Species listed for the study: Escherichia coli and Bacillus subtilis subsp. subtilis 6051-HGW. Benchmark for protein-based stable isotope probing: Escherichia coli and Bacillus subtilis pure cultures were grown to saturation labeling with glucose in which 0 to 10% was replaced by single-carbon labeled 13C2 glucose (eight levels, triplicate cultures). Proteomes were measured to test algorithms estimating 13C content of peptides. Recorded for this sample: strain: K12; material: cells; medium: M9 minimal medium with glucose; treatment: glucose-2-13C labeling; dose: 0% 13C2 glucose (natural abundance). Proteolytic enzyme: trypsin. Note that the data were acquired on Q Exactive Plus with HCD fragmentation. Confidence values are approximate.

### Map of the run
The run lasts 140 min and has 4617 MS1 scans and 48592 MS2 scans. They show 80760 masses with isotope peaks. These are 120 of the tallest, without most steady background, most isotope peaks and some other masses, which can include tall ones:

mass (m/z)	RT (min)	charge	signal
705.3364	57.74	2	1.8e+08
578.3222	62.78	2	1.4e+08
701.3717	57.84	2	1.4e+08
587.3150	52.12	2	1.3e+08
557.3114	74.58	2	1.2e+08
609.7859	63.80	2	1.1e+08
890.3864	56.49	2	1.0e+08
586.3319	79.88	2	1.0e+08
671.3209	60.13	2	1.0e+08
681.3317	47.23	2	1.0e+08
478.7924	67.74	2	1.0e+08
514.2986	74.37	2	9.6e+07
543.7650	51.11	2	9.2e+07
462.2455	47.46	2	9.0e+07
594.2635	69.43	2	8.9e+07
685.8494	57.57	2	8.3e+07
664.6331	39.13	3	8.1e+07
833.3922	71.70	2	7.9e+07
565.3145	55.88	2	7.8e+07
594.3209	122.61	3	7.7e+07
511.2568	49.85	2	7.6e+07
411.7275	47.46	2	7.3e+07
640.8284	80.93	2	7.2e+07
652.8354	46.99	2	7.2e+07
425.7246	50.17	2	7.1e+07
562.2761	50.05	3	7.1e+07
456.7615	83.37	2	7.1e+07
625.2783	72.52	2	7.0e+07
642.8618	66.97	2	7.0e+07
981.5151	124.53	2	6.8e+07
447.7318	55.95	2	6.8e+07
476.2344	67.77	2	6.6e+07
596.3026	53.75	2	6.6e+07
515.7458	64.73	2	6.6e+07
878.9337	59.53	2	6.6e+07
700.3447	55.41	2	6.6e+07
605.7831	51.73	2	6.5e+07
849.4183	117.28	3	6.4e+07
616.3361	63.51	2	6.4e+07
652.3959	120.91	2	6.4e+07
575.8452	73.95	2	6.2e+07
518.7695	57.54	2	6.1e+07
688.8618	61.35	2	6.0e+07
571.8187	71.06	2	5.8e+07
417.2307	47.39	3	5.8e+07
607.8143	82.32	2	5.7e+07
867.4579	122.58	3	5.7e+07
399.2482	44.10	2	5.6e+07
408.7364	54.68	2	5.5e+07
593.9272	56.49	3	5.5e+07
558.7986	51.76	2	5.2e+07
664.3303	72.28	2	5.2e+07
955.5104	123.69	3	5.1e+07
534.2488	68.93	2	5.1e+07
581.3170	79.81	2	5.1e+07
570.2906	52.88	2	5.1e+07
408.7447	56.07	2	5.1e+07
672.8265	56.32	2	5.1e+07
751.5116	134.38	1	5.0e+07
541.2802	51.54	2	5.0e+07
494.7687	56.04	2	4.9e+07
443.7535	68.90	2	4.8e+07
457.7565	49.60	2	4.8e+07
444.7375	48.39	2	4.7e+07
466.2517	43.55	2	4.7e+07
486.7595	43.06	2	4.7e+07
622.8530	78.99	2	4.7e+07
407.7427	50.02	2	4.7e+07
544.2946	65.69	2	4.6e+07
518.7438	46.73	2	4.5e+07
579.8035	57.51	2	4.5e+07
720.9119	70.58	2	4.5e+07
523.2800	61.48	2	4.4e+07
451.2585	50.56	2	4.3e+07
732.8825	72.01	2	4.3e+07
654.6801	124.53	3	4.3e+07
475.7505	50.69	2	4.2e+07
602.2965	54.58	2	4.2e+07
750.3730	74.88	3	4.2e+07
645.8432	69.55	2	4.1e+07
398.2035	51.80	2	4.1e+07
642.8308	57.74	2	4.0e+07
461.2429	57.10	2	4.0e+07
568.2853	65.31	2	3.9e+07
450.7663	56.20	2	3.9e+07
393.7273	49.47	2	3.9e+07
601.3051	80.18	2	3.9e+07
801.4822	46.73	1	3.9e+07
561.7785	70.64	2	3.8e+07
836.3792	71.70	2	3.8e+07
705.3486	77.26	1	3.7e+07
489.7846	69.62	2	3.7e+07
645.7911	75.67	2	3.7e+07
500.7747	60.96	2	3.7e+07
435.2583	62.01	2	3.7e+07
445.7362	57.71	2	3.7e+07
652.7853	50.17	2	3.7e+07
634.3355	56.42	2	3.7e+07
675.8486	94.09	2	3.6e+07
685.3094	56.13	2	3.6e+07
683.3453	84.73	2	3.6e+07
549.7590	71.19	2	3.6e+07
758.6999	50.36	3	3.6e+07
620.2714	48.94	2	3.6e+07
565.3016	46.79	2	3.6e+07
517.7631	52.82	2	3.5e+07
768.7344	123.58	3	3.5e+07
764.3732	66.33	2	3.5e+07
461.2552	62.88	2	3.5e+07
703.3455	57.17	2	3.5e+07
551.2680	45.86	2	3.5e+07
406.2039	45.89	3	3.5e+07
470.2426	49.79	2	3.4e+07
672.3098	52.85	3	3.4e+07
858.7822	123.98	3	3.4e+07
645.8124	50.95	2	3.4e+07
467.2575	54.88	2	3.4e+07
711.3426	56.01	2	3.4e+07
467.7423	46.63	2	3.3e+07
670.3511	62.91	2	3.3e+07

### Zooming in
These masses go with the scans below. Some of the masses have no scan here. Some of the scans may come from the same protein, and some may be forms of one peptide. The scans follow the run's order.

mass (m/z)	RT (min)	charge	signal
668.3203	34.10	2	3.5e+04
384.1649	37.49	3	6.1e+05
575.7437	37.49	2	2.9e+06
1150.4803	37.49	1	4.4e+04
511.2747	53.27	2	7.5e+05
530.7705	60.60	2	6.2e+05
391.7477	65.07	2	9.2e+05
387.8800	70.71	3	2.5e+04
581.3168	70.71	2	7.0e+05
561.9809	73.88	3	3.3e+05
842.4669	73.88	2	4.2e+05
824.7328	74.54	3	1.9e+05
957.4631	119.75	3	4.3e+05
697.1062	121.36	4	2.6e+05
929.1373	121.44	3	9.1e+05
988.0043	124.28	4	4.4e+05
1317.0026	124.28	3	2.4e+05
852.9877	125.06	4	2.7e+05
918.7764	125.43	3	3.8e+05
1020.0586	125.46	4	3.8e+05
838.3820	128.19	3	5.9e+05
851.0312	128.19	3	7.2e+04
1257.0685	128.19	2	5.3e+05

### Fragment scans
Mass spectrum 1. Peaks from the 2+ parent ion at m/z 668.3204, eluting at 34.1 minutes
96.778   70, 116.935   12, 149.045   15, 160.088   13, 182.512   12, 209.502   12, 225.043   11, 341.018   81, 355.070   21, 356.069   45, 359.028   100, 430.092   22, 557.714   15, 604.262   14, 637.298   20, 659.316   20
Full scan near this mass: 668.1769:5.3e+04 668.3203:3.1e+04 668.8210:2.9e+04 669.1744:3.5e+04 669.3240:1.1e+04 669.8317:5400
Fragment annotation: -
Best hit: unidentified

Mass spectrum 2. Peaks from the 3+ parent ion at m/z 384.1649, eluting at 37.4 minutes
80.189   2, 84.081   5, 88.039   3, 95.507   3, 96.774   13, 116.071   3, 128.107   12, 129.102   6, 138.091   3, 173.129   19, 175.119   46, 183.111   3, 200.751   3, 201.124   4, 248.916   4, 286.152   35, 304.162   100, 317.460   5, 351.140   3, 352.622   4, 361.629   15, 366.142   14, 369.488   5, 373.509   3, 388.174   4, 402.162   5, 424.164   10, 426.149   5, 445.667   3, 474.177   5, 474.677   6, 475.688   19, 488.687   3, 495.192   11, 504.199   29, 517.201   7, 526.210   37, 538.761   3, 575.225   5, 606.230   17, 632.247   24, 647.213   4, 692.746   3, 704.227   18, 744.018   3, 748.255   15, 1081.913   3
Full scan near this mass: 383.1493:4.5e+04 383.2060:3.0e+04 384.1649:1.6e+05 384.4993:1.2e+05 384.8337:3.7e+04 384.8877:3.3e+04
Fragment annotation: 175.119 y1 +R, 304.162 y2 +E, 361.629 y6++, 426.149 y7++ +E, 475.688 y8++ +V, 317.460 y8+++, 526.210 y9++ +T, 351.140 y9+++, 201.124 b2 +VT, 424.164 b8++, 488.687 b9++ +E, 286.152 y2-H2O, 647.213 y5-H2O, 352.622 y6-H2O++, 517.201 y9-H2O++, 183.111 b2-H2O, 173.129 a2
Best hit: VTVEGHADER with a calcium ion in place of two protons (+37.947 Da) (unlocalised) (strong, 90%)
Source protein: Peptidoglycan-associated lipoprotein (pal, P0A913)

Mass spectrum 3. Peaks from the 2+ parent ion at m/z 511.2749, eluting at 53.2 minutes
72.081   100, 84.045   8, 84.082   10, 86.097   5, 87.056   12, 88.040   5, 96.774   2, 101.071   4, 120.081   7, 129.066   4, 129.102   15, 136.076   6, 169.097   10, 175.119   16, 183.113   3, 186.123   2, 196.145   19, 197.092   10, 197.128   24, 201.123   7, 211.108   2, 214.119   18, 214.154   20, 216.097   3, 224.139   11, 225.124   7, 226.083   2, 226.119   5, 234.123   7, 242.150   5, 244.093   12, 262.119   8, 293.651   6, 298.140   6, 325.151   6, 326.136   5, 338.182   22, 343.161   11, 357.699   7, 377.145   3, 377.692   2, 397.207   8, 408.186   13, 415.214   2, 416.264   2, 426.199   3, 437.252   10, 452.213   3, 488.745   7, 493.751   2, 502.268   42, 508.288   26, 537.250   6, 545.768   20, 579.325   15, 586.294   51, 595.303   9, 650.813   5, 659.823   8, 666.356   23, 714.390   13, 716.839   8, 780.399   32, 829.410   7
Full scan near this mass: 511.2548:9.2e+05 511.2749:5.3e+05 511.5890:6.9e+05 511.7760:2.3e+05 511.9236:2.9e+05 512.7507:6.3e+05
Fragment annotation: 175.119 y1 +R, 338.182 y2 +Y, 437.252 y3 +V, 508.288 y4 +A, 579.325 y5 +A, 666.356 y6 +S, 780.399 y7 +N, 242.150 b2 +QL, 224.139 b2-H2O, 225.124 b2-NH3, 426.199 b4-NH3, 101.071 a1, 214.154 a2, 502.268 precursor-H2O++, 72.081 V immonium, 84.045 Q-NH3 immonium, 86.097 L/I immonium, 87.056 N immonium, 136.076 Y immonium
Best hit: QLNSAAVYR (very strong, 99%)
Source protein: N-acetylglucosamine repressor (nagC, P0AF22)

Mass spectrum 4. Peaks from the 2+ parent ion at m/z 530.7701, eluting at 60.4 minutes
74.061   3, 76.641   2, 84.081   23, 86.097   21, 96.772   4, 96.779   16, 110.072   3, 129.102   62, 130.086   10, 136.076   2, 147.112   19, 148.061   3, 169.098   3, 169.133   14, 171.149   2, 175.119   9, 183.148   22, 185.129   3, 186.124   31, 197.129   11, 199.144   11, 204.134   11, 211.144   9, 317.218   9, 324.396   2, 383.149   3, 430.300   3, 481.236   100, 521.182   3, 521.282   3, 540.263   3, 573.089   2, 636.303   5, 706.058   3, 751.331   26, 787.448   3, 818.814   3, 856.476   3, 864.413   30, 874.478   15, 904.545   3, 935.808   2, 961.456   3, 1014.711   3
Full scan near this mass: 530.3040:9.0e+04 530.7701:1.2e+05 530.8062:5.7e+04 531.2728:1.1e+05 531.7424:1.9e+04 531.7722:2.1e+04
Fragment annotation: 147.112 y1 +K, 521.282 y4 +C(cam)TI, 636.303 y5 +D, 751.331 y6 +D, 864.413 y7 +L, 961.456 y8 +P, 481.236 y8++, 197.129 b2 +VP, 540.263 b5 +LDD, 129.102 y1-H2O, 130.086 y1-NH3, 169.133 a2, 183.148 internal-PL-CO, 211.144 internal-PL, 74.061 T immonium, 84.081 K-NH3 immonium, 86.097 L/I immonium
Best hit: VPLDDC(cam)TIK (very strong, 99%)
Source protein: N-acetylglucosamine repressor (nagC, P0AF22)

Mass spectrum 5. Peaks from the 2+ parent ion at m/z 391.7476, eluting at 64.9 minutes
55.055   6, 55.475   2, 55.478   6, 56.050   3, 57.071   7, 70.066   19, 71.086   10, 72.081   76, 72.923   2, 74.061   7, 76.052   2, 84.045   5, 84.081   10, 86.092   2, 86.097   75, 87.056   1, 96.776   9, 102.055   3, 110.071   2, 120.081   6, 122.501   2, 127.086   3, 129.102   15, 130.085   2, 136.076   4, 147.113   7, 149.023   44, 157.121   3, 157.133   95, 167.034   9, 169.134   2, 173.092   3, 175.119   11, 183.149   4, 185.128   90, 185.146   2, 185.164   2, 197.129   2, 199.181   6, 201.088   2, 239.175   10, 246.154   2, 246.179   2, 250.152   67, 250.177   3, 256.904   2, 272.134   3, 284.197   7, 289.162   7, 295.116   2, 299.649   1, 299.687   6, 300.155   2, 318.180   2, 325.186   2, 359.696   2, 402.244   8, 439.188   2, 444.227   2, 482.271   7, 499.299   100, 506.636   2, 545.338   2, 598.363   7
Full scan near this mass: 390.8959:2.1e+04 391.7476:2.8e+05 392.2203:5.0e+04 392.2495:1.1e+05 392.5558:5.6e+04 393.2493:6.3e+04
Fragment annotation: 175.119 y1 +R, 289.162 y2 +N, 402.244 y3 +L, 499.299 y4 +P, 250.152 y4++, 598.363 y5 +V, 299.687 y5++, 185.128 b2 +AL, 284.197 b3 +V, 272.134 y2-NH3, 482.271 y4-NH3, 157.133 a2, 169.134 internal-VP-CO, 197.129 internal-VP, 325.186 internal-PLN, 70.066 P immonium, 72.081 V immonium, 86.097 L/I immonium, 87.056 N immonium
Best hit: ALVPLNR (very strong, 98%)
Source protein: Quinolinate synthase (nadA, Q8X963)

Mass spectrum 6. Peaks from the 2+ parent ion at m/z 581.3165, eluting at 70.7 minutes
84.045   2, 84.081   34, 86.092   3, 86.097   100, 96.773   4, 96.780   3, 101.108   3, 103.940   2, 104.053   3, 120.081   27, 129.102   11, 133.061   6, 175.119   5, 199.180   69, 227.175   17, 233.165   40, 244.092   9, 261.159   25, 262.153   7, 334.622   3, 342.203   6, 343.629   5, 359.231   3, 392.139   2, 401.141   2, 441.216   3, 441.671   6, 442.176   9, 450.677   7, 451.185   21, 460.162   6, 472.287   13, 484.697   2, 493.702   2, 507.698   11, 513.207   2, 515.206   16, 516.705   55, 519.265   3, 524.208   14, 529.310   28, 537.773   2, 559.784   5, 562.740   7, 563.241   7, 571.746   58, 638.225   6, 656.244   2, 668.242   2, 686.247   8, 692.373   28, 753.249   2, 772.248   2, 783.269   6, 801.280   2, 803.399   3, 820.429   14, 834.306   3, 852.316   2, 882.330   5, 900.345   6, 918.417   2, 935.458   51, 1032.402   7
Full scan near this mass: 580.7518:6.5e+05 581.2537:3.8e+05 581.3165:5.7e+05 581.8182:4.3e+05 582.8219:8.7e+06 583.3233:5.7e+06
Fragment annotation: 175.119 y1 +R, 262.153 y2 +S, 472.287 y4 +PI, 529.310 y5 +G, 692.373 y6 +Y, 820.429 y7 +Q, 935.458 y8 +D, 227.175 b2 +LI, 342.203 b3 +D, 803.399 y7-NH3, 199.180 a2, 244.092 internal-DQ, 84.045 Q-NH3 immonium, 86.097 L/I immonium
Best hit: LIDQYGPISR (very strong, 99%)
Source protein: N-acetylglucosamine repressor (nagC, P0AF22)

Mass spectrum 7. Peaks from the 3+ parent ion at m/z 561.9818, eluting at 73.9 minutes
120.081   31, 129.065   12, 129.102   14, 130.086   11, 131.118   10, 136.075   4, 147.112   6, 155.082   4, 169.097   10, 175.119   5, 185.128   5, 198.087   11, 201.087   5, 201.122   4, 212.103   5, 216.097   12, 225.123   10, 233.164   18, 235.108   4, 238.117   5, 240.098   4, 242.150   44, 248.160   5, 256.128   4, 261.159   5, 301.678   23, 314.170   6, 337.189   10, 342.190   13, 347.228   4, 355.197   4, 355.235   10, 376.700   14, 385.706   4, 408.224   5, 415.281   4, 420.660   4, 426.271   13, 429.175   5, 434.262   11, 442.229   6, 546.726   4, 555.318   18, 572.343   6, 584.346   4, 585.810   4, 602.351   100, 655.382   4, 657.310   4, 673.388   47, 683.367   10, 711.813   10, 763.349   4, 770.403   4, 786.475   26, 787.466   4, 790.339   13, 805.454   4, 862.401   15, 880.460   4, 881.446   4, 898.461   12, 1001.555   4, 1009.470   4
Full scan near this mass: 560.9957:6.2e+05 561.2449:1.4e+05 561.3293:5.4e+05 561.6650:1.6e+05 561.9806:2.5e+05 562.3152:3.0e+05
Fragment annotation: 147.112 y1 +K, 248.160 y2 +T, 347.228 y3 +V, 434.262 y4 +S, 602.351 y6 +PA, 301.678 y6++, 673.388 y7 +A, 786.475 y8 +L, 1001.555 y10 +SQ, 242.150 b2 +IQ, 355.235 b3 +I, 426.271 b4 +A, 555.318 b5 +E, 683.367 b6 +Q, 770.403 b7 +S, 898.461 b8 +Q, 129.102 y1-H2O, 130.086 y1-NH3, 584.346 y6-H2O, 655.382 y7-H2O, 225.123 b2-NH3, 880.460 b8-H2O, 169.097 internal-AP, 185.128 internal-IA, 198.087 internal-QS-H2O, 201.087 internal-AE, 201.122 internal-VT, 216.097 internal-QS, 238.117 internal-PAS-H2O, 256.128 internal-PAS, 314.170 internal-IAE, 355.197 internal-PASV, 442.229 internal-QIAE
Best hit: IQIAEQSQLAPASVTK (very strong, 99%)
Source protein: N-acetylglucosamine repressor (nagC, P0AF22)

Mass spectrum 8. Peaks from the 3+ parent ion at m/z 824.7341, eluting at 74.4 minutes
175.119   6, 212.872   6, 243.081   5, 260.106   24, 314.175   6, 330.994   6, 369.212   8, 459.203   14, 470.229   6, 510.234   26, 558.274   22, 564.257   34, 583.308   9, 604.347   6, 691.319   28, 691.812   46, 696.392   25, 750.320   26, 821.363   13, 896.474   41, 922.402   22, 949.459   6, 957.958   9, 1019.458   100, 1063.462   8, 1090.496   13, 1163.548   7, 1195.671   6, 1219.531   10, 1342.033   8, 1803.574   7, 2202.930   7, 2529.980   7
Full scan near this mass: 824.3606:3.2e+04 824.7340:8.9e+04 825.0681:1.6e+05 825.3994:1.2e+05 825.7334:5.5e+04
Fragment annotation: 175.119 y1 +R, 564.257 y5, 750.320 y7 +GE, 821.363 y8 +A, 922.402 y9 +T, 1019.458 y10 +P, 510.234 y10++, 1090.496 y11 +A, 1219.531 y12 +E, 957.958 y18++, 260.106 b2 +MQ, 459.203 b4 +QA, 558.274 b5 +V, 949.459 y18-NH3++, 243.081 b2-NH3, 583.308 internal-PDKEL, 696.392 internal-PDKELL
Best hit: MQQAVPDKELLEAPTAGEGATC(cam)R (very strong, 99%)
Source protein: Quinolinate synthase (nadA, Q8X963)

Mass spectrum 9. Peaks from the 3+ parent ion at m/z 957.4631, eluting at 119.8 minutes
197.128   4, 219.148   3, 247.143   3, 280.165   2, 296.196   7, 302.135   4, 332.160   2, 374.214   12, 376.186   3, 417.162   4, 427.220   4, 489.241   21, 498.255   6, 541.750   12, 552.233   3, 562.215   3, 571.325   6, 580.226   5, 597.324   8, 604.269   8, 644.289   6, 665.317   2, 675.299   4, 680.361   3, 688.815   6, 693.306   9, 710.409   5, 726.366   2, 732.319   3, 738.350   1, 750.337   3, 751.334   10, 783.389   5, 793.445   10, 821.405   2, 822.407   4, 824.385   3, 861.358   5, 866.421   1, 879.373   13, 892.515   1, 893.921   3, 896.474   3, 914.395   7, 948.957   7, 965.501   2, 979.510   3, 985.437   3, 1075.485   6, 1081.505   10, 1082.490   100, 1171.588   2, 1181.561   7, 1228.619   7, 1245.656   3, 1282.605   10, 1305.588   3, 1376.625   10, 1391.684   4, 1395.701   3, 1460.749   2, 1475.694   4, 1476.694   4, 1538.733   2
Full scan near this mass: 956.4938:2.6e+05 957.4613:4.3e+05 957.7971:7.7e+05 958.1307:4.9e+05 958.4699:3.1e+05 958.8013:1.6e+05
Fragment annotation: -
Best hit: unidentified
Seems to contain ions of: TAEDYLGEPVTEAVITVPAYFNDAQR/3 at m/z 957.13, with 302.135 b3, 374.214 y3, 417.162 b4, 489.241 y4, 580.226 b5, 693.306 b6, 879.373 b8, 1081.505 y9, 1305.588 b12, 1376.625 b13, 1475.694 b14

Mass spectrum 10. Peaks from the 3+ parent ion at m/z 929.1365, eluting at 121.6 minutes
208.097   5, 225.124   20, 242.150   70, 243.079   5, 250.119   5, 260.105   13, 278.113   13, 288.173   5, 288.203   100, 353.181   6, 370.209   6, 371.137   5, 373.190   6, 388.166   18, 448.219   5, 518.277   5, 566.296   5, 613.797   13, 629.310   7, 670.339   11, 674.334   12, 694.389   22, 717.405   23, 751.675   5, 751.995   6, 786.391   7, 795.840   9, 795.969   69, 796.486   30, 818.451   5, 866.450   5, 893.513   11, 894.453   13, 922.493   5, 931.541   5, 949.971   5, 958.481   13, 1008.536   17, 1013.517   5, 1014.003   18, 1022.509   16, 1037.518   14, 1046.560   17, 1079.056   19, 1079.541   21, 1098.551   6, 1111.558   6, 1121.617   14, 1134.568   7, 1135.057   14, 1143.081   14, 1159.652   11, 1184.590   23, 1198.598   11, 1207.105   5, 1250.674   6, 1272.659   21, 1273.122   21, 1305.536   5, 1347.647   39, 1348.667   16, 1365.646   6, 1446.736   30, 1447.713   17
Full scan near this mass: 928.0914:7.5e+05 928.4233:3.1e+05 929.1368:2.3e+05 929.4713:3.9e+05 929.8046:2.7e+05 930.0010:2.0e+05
Fragment annotation: 288.203 y2 +IR, 566.296 y4 +YD, 694.389 y5 +K, 922.493 y7 +LD, 1037.518 y8 +D, 1184.590 y9 +F, 1347.647 y10 +Y, 674.334 y10++, 1446.736 y11 +V, 894.453 y14++ +NNI, 958.481 y15++ +Q, 1022.509 y16++ +Q, 1079.056 y17++ +L, 1143.081 y18++ +Q, 1207.105 y19++ +Q, 242.150 b2 +LQ, 373.190 b3 +M, 629.310 b5 +QQ, 949.971 y15-NH3++, 1013.517 y16-H2O++, 1014.003 y16-NH3++, 1134.568 y18-NH3++, 1198.598 y19-NH3++, 225.124 b2-NH3, 260.105 internal-QM, 370.209 internal-QQL, 388.166 internal-QMQ
Best hit: LQMQQLQQNNIVYFDLDKYDIR (very strong, 99%)
Source protein: Peptidoglycan-associated lipoprotein (pal, P0A913)

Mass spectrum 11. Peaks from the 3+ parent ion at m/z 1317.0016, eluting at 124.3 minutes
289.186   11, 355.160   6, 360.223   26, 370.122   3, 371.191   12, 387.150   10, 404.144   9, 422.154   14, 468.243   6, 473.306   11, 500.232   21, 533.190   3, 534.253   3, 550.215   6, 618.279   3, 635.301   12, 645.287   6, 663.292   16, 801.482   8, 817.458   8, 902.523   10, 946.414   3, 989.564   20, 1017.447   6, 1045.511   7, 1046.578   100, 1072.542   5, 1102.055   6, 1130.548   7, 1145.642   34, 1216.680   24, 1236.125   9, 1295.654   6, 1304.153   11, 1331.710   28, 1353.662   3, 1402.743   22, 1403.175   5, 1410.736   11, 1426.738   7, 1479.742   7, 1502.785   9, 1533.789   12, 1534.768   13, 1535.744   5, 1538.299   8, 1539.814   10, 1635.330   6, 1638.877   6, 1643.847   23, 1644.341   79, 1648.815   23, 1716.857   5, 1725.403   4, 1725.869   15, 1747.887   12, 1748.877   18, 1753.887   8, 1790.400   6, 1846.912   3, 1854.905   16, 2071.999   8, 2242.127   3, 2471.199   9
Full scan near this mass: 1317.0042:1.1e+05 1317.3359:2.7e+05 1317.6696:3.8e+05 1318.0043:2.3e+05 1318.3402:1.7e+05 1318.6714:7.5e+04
Fragment annotation: 289.186 y3 +AAK, 360.223 y4 +A, 473.306 y5 +I, 801.482 y8 +SQL, 902.523 y9 +T, 989.564 y10 +S, 1046.578 y11 +G, 1145.642 y12 +V, 1216.680 y13 +A, 1331.710 y14 +D, 1402.743 y15 +A, 1533.789 y16 +M, 1648.815 y17 +D, 1747.887 y18 +V, 1304.153 y26++, 1643.847 y33++, 371.191 b3 +LQE, 500.232 b4 +E, 663.292 b5 +Y, 946.414 b8 +PDA, 1017.447 b9 +A, 1479.742 b13, 1295.654 y26-NH3++, 1635.330 y33-NH3++, 1716.857 y34-NH3++, 645.287 b5-H2O, 2071.999 b19-NH3, 635.301 a5, 355.160 internal-PDAA, 387.150 internal-QEE, 404.144 internal-EEY-H2O, 422.154 internal-EEY, 468.243 internal-PDAAI, 550.215 internal-QEEY, 1644.341 y33++ 13C, 1748.877 y18 13C
Best hit: LQEEYPDAAILVHPESPQAIVDMADAVGSTSQLIAAAK (very strong, 99%)
Source protein: Quinolinate synthase (nadA, Q8X963)

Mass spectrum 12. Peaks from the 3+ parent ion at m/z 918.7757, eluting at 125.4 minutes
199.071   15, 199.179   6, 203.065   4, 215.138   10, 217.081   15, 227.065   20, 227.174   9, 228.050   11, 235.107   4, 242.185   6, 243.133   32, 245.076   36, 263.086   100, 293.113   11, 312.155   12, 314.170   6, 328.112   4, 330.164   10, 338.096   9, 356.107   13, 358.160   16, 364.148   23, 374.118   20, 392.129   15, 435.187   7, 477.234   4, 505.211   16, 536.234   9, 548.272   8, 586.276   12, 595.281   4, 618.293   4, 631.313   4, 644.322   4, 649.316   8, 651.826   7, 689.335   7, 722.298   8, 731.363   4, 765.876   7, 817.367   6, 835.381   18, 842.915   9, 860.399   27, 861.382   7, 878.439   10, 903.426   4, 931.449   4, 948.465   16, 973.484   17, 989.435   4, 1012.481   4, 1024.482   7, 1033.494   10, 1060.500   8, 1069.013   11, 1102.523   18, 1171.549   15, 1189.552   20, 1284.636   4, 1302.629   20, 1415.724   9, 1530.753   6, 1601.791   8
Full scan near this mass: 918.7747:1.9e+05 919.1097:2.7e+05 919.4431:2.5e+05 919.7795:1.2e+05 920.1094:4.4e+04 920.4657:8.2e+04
Fragment annotation: 263.086 y2 +DE, 392.129 y3 +E, 505.211 y4 +L, 618.293 y5 +L, 689.335 y6 +A, 242.185 b2 +IK, 644.322 b6, 731.363 b7 +S, 860.399 b8 +E, 973.484 b9 +L, 1102.523 b10 +E, 1189.552 b11 +S, 595.281 b11++, 1302.629 b12 +L, 651.826 b12++, 1415.724 b13 +L, 1530.753 b14 +D, 765.876 b14++, 1601.791 b15 +A, 1033.494 b19++, 1069.013 b20++ +A, 245.076 y2-H2O, 374.118 y3-H2O, 1171.549 b11-H2O, 586.276 b11-H2O++, 1284.636 b12-H2O, 842.915 b16-H2O++, 878.439 b17-H2O++, 1024.482 b19-H2O++, 1060.500 b20-NH3++, 199.071 internal-ES-H2O, 199.179 internal-LL-CO, 203.065 internal-SD, 215.138 internal-EL-CO, 217.081 internal-ES, 227.174 internal-LL, 235.107 internal-AY, 243.133 internal-EL, 293.113 internal-YE, 312.155 internal-SEL-H2O, 314.170 internal-EAL, 330.164 internal-SEL, 358.160 internal-LED, 364.148 internal-AYE, 435.187 internal-AYEA, 477.234 internal-YEAL
Best hit: IKASDESELESLLDATAYEALLEDE (very strong, 99%)
Source protein: Glycine cleavage system H protein (gcvH, P0A6U0)

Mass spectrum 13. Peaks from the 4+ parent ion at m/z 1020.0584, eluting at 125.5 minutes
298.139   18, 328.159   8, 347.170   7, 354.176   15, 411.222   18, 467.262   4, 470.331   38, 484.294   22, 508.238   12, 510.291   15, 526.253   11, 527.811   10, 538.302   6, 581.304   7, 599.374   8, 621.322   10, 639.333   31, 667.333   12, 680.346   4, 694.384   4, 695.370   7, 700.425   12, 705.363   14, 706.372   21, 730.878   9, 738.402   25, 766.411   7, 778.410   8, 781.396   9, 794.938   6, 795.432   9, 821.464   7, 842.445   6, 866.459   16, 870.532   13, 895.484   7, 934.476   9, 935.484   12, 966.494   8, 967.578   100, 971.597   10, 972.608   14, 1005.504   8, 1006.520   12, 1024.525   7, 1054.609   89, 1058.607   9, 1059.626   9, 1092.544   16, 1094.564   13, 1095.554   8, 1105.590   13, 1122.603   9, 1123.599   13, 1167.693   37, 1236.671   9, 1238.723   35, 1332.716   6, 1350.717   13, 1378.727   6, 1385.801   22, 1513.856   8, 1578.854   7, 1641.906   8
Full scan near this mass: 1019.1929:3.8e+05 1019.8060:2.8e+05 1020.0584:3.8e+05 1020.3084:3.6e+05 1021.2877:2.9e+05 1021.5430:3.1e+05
Fragment annotation: -
Best hit: unidentified

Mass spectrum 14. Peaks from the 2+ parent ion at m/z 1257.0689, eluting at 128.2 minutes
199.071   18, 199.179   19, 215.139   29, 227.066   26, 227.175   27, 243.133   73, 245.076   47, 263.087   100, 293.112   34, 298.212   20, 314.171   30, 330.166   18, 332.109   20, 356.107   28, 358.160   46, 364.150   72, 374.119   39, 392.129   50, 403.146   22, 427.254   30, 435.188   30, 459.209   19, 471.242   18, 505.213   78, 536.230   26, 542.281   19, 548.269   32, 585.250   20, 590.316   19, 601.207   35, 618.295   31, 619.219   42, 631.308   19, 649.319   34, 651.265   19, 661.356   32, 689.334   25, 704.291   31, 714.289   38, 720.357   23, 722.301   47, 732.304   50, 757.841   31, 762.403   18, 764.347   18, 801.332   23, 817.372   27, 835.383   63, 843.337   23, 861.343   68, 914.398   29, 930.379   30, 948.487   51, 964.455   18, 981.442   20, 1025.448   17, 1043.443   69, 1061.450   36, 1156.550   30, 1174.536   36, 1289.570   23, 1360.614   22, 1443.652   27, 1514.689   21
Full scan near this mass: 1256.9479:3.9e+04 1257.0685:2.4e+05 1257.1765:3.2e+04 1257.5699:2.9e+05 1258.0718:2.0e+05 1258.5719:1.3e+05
Compared with scan 12, the neutral mass is about 241.18 Da lighter. Shared peaks include that scan's y2, y3, y4, y5 and y6. Moved by the same mass: scan 12's b6 to 403.146 (b4 here), b8 to 619.219 (b6 here), b9 to 732.304 (b7 here), b10 to 861.343 (b8 here), b12 to 1061.450 (b10 here).
Fragment annotation: 263.087 y2 +DE, 392.129 y3 +E, 505.213 y4 +L, 618.295 y5 +L, 689.334 y6 +A, 981.442 y8 +YE, 403.146 b4, 619.219 b6 +SE, 732.304 b7 +L, 861.343 b8 +E, 1061.450 b10 +SL, 1174.536 b11 +L, 1289.570 b12 +D, 1360.614 b13 +A, 245.076 y2-H2O, 374.119 y3-H2O, 601.207 b6-H2O, 714.289 b7-H2O, 843.337 b8-H2O, 930.379 b9-H2O, 1043.443 b10-H2O, 1443.652 b14-H2O, 1514.689 b15-H2O, 199.179 internal-LL-CO, 215.139 internal-EL-CO, 227.175 internal-LL, 243.133 internal-EL, 293.112 internal-YE, 298.212 internal-ALL, 314.171 internal-EAL, 330.166 internal-SEL, 332.109 internal-SDE, 358.160 internal-LED, 364.150 internal-AYE, 427.254 internal-EALL, 435.188 internal-AYEA, 459.209 internal-ESEL, 471.242 internal-LLED
Best hit: ASDESELESLLDATAYEALLEDE (very strong, 99%)
Source protein: Glycine cleavage system H protein (gcvH, P0A6U0)

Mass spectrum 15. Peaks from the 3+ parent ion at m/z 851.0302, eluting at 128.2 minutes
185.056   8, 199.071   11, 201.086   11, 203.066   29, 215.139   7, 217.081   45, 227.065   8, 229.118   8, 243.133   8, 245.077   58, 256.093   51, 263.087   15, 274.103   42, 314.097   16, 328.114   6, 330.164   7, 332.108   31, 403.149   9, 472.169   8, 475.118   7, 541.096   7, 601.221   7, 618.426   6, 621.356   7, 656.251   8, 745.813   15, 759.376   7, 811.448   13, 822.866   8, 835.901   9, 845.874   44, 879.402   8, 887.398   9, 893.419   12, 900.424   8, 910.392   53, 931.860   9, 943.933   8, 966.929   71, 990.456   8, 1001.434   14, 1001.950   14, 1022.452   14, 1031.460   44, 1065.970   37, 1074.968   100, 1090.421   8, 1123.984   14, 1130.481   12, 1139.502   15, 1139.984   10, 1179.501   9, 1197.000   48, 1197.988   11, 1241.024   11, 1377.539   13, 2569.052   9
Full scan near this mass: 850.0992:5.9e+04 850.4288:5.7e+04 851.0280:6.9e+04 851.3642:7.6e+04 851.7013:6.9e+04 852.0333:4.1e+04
Fragment annotation: 263.087 y2 +DE, 656.251 y5 +LLE(ca), 1090.421 y9, 1377.539 y12 +DAT, 274.103 b3 +ASD, 403.149 b4 +E, 245.077 y2-H2O, 256.093 b3-H2O, 472.169 b5-H2O, 601.221 b6-H2O, 314.097 internal-SDE-H2O, 330.164 internal-SEL, 332.108 internal-SDE
Best hit: ASDESELESLLDATAYEALLEDE with a calcium ion in place of two protons (+37.947 Da) (unlocalised) (weak, 40%) or none of these (weak, 60%)
Source protein: Glycine cleavage system H protein (gcvH, P0A6U0), if the peptide is right

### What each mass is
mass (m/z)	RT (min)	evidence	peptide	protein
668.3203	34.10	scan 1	unlabelled	-
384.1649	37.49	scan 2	VTVEGHADER with a calcium ion in place of two protons (+37.947 Da); the site is not settled	pal
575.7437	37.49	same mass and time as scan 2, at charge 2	VTVEGHADER with a calcium ion in place of two protons (+37.947 Da); the site is not settled	pal
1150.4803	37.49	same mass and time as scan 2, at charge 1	VTVEGHADER with a calcium ion in place of two protons (+37.947 Da) (unlocalised)	pal
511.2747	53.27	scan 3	QLNSAAVYR	nagC
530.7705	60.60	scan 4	VPLDDC(cam)TIK	nagC
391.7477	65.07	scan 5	ALVPLNR	nadA
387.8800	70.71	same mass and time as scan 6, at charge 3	LIDQYGPISR	nagC
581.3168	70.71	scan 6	LIDQYGPISR	nagC
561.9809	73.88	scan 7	IQIAEQSQLAPASVTK	nagC
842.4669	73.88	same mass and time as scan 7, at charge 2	IQIAEQSQLAPASVTK	nagC
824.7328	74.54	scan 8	MQQAVPDKELLEAPTAGEGATC(cam)R	nadA
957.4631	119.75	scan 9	unlabelled	-
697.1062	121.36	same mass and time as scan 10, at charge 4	LQMQQLQQNNIVYFDLDKYDIR	pal
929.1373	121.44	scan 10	LQMQQLQQNNIVYFDLDKYDIR	pal
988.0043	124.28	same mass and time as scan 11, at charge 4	LQEEYPDAAILVHPESPQAIVDMADAVGSTSQLIAAAK	nadA
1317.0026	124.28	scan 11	LQEEYPDAAILVHPESPQAIVDMADAVGSTSQLIAAAK	nadA
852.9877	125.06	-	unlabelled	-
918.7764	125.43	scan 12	IKASDESELESLLDATAYEALLEDE	gcvH
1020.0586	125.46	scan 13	unlabelled	-
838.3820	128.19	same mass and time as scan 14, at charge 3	ASDESELESLLDATAYEALLEDE	gcvH
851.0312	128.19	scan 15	ASDESELESLLDATAYEALLEDE with a calcium ion in place of two protons (+37.947 Da); the site is not settled (only a guess)	gcvH, if the peptide is right
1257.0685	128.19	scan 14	ASDESELESLLDATAYEALLEDE	gcvH

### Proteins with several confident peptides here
- Scans 2 and 10: 2 peptides of Peptidoglycan-associated lipoprotein (pal, P0A913). These scans cover residues 60-81 and 103-112 of its 173 residues.
- Scans 3, 4, 6 and 7: 4 peptides of N-acetylglucosamine repressor (nagC, P0AF22). These scans cover residues 17-51 and 290-298 of its 406 residues.
- Scans 5, 8 and 11: 3 peptides of Quinolinate synthase (nadA, Q8X963). These scans cover residues 214-251, 270-292 and 331-337 of its 347 residues.
- Scans 12 and 14: 2 peptides of Glycine cleavage system H protein (gcvH, P0A6U0). These scans cover residues 105-129 of its 129 residues. Scan 15 may belong here too.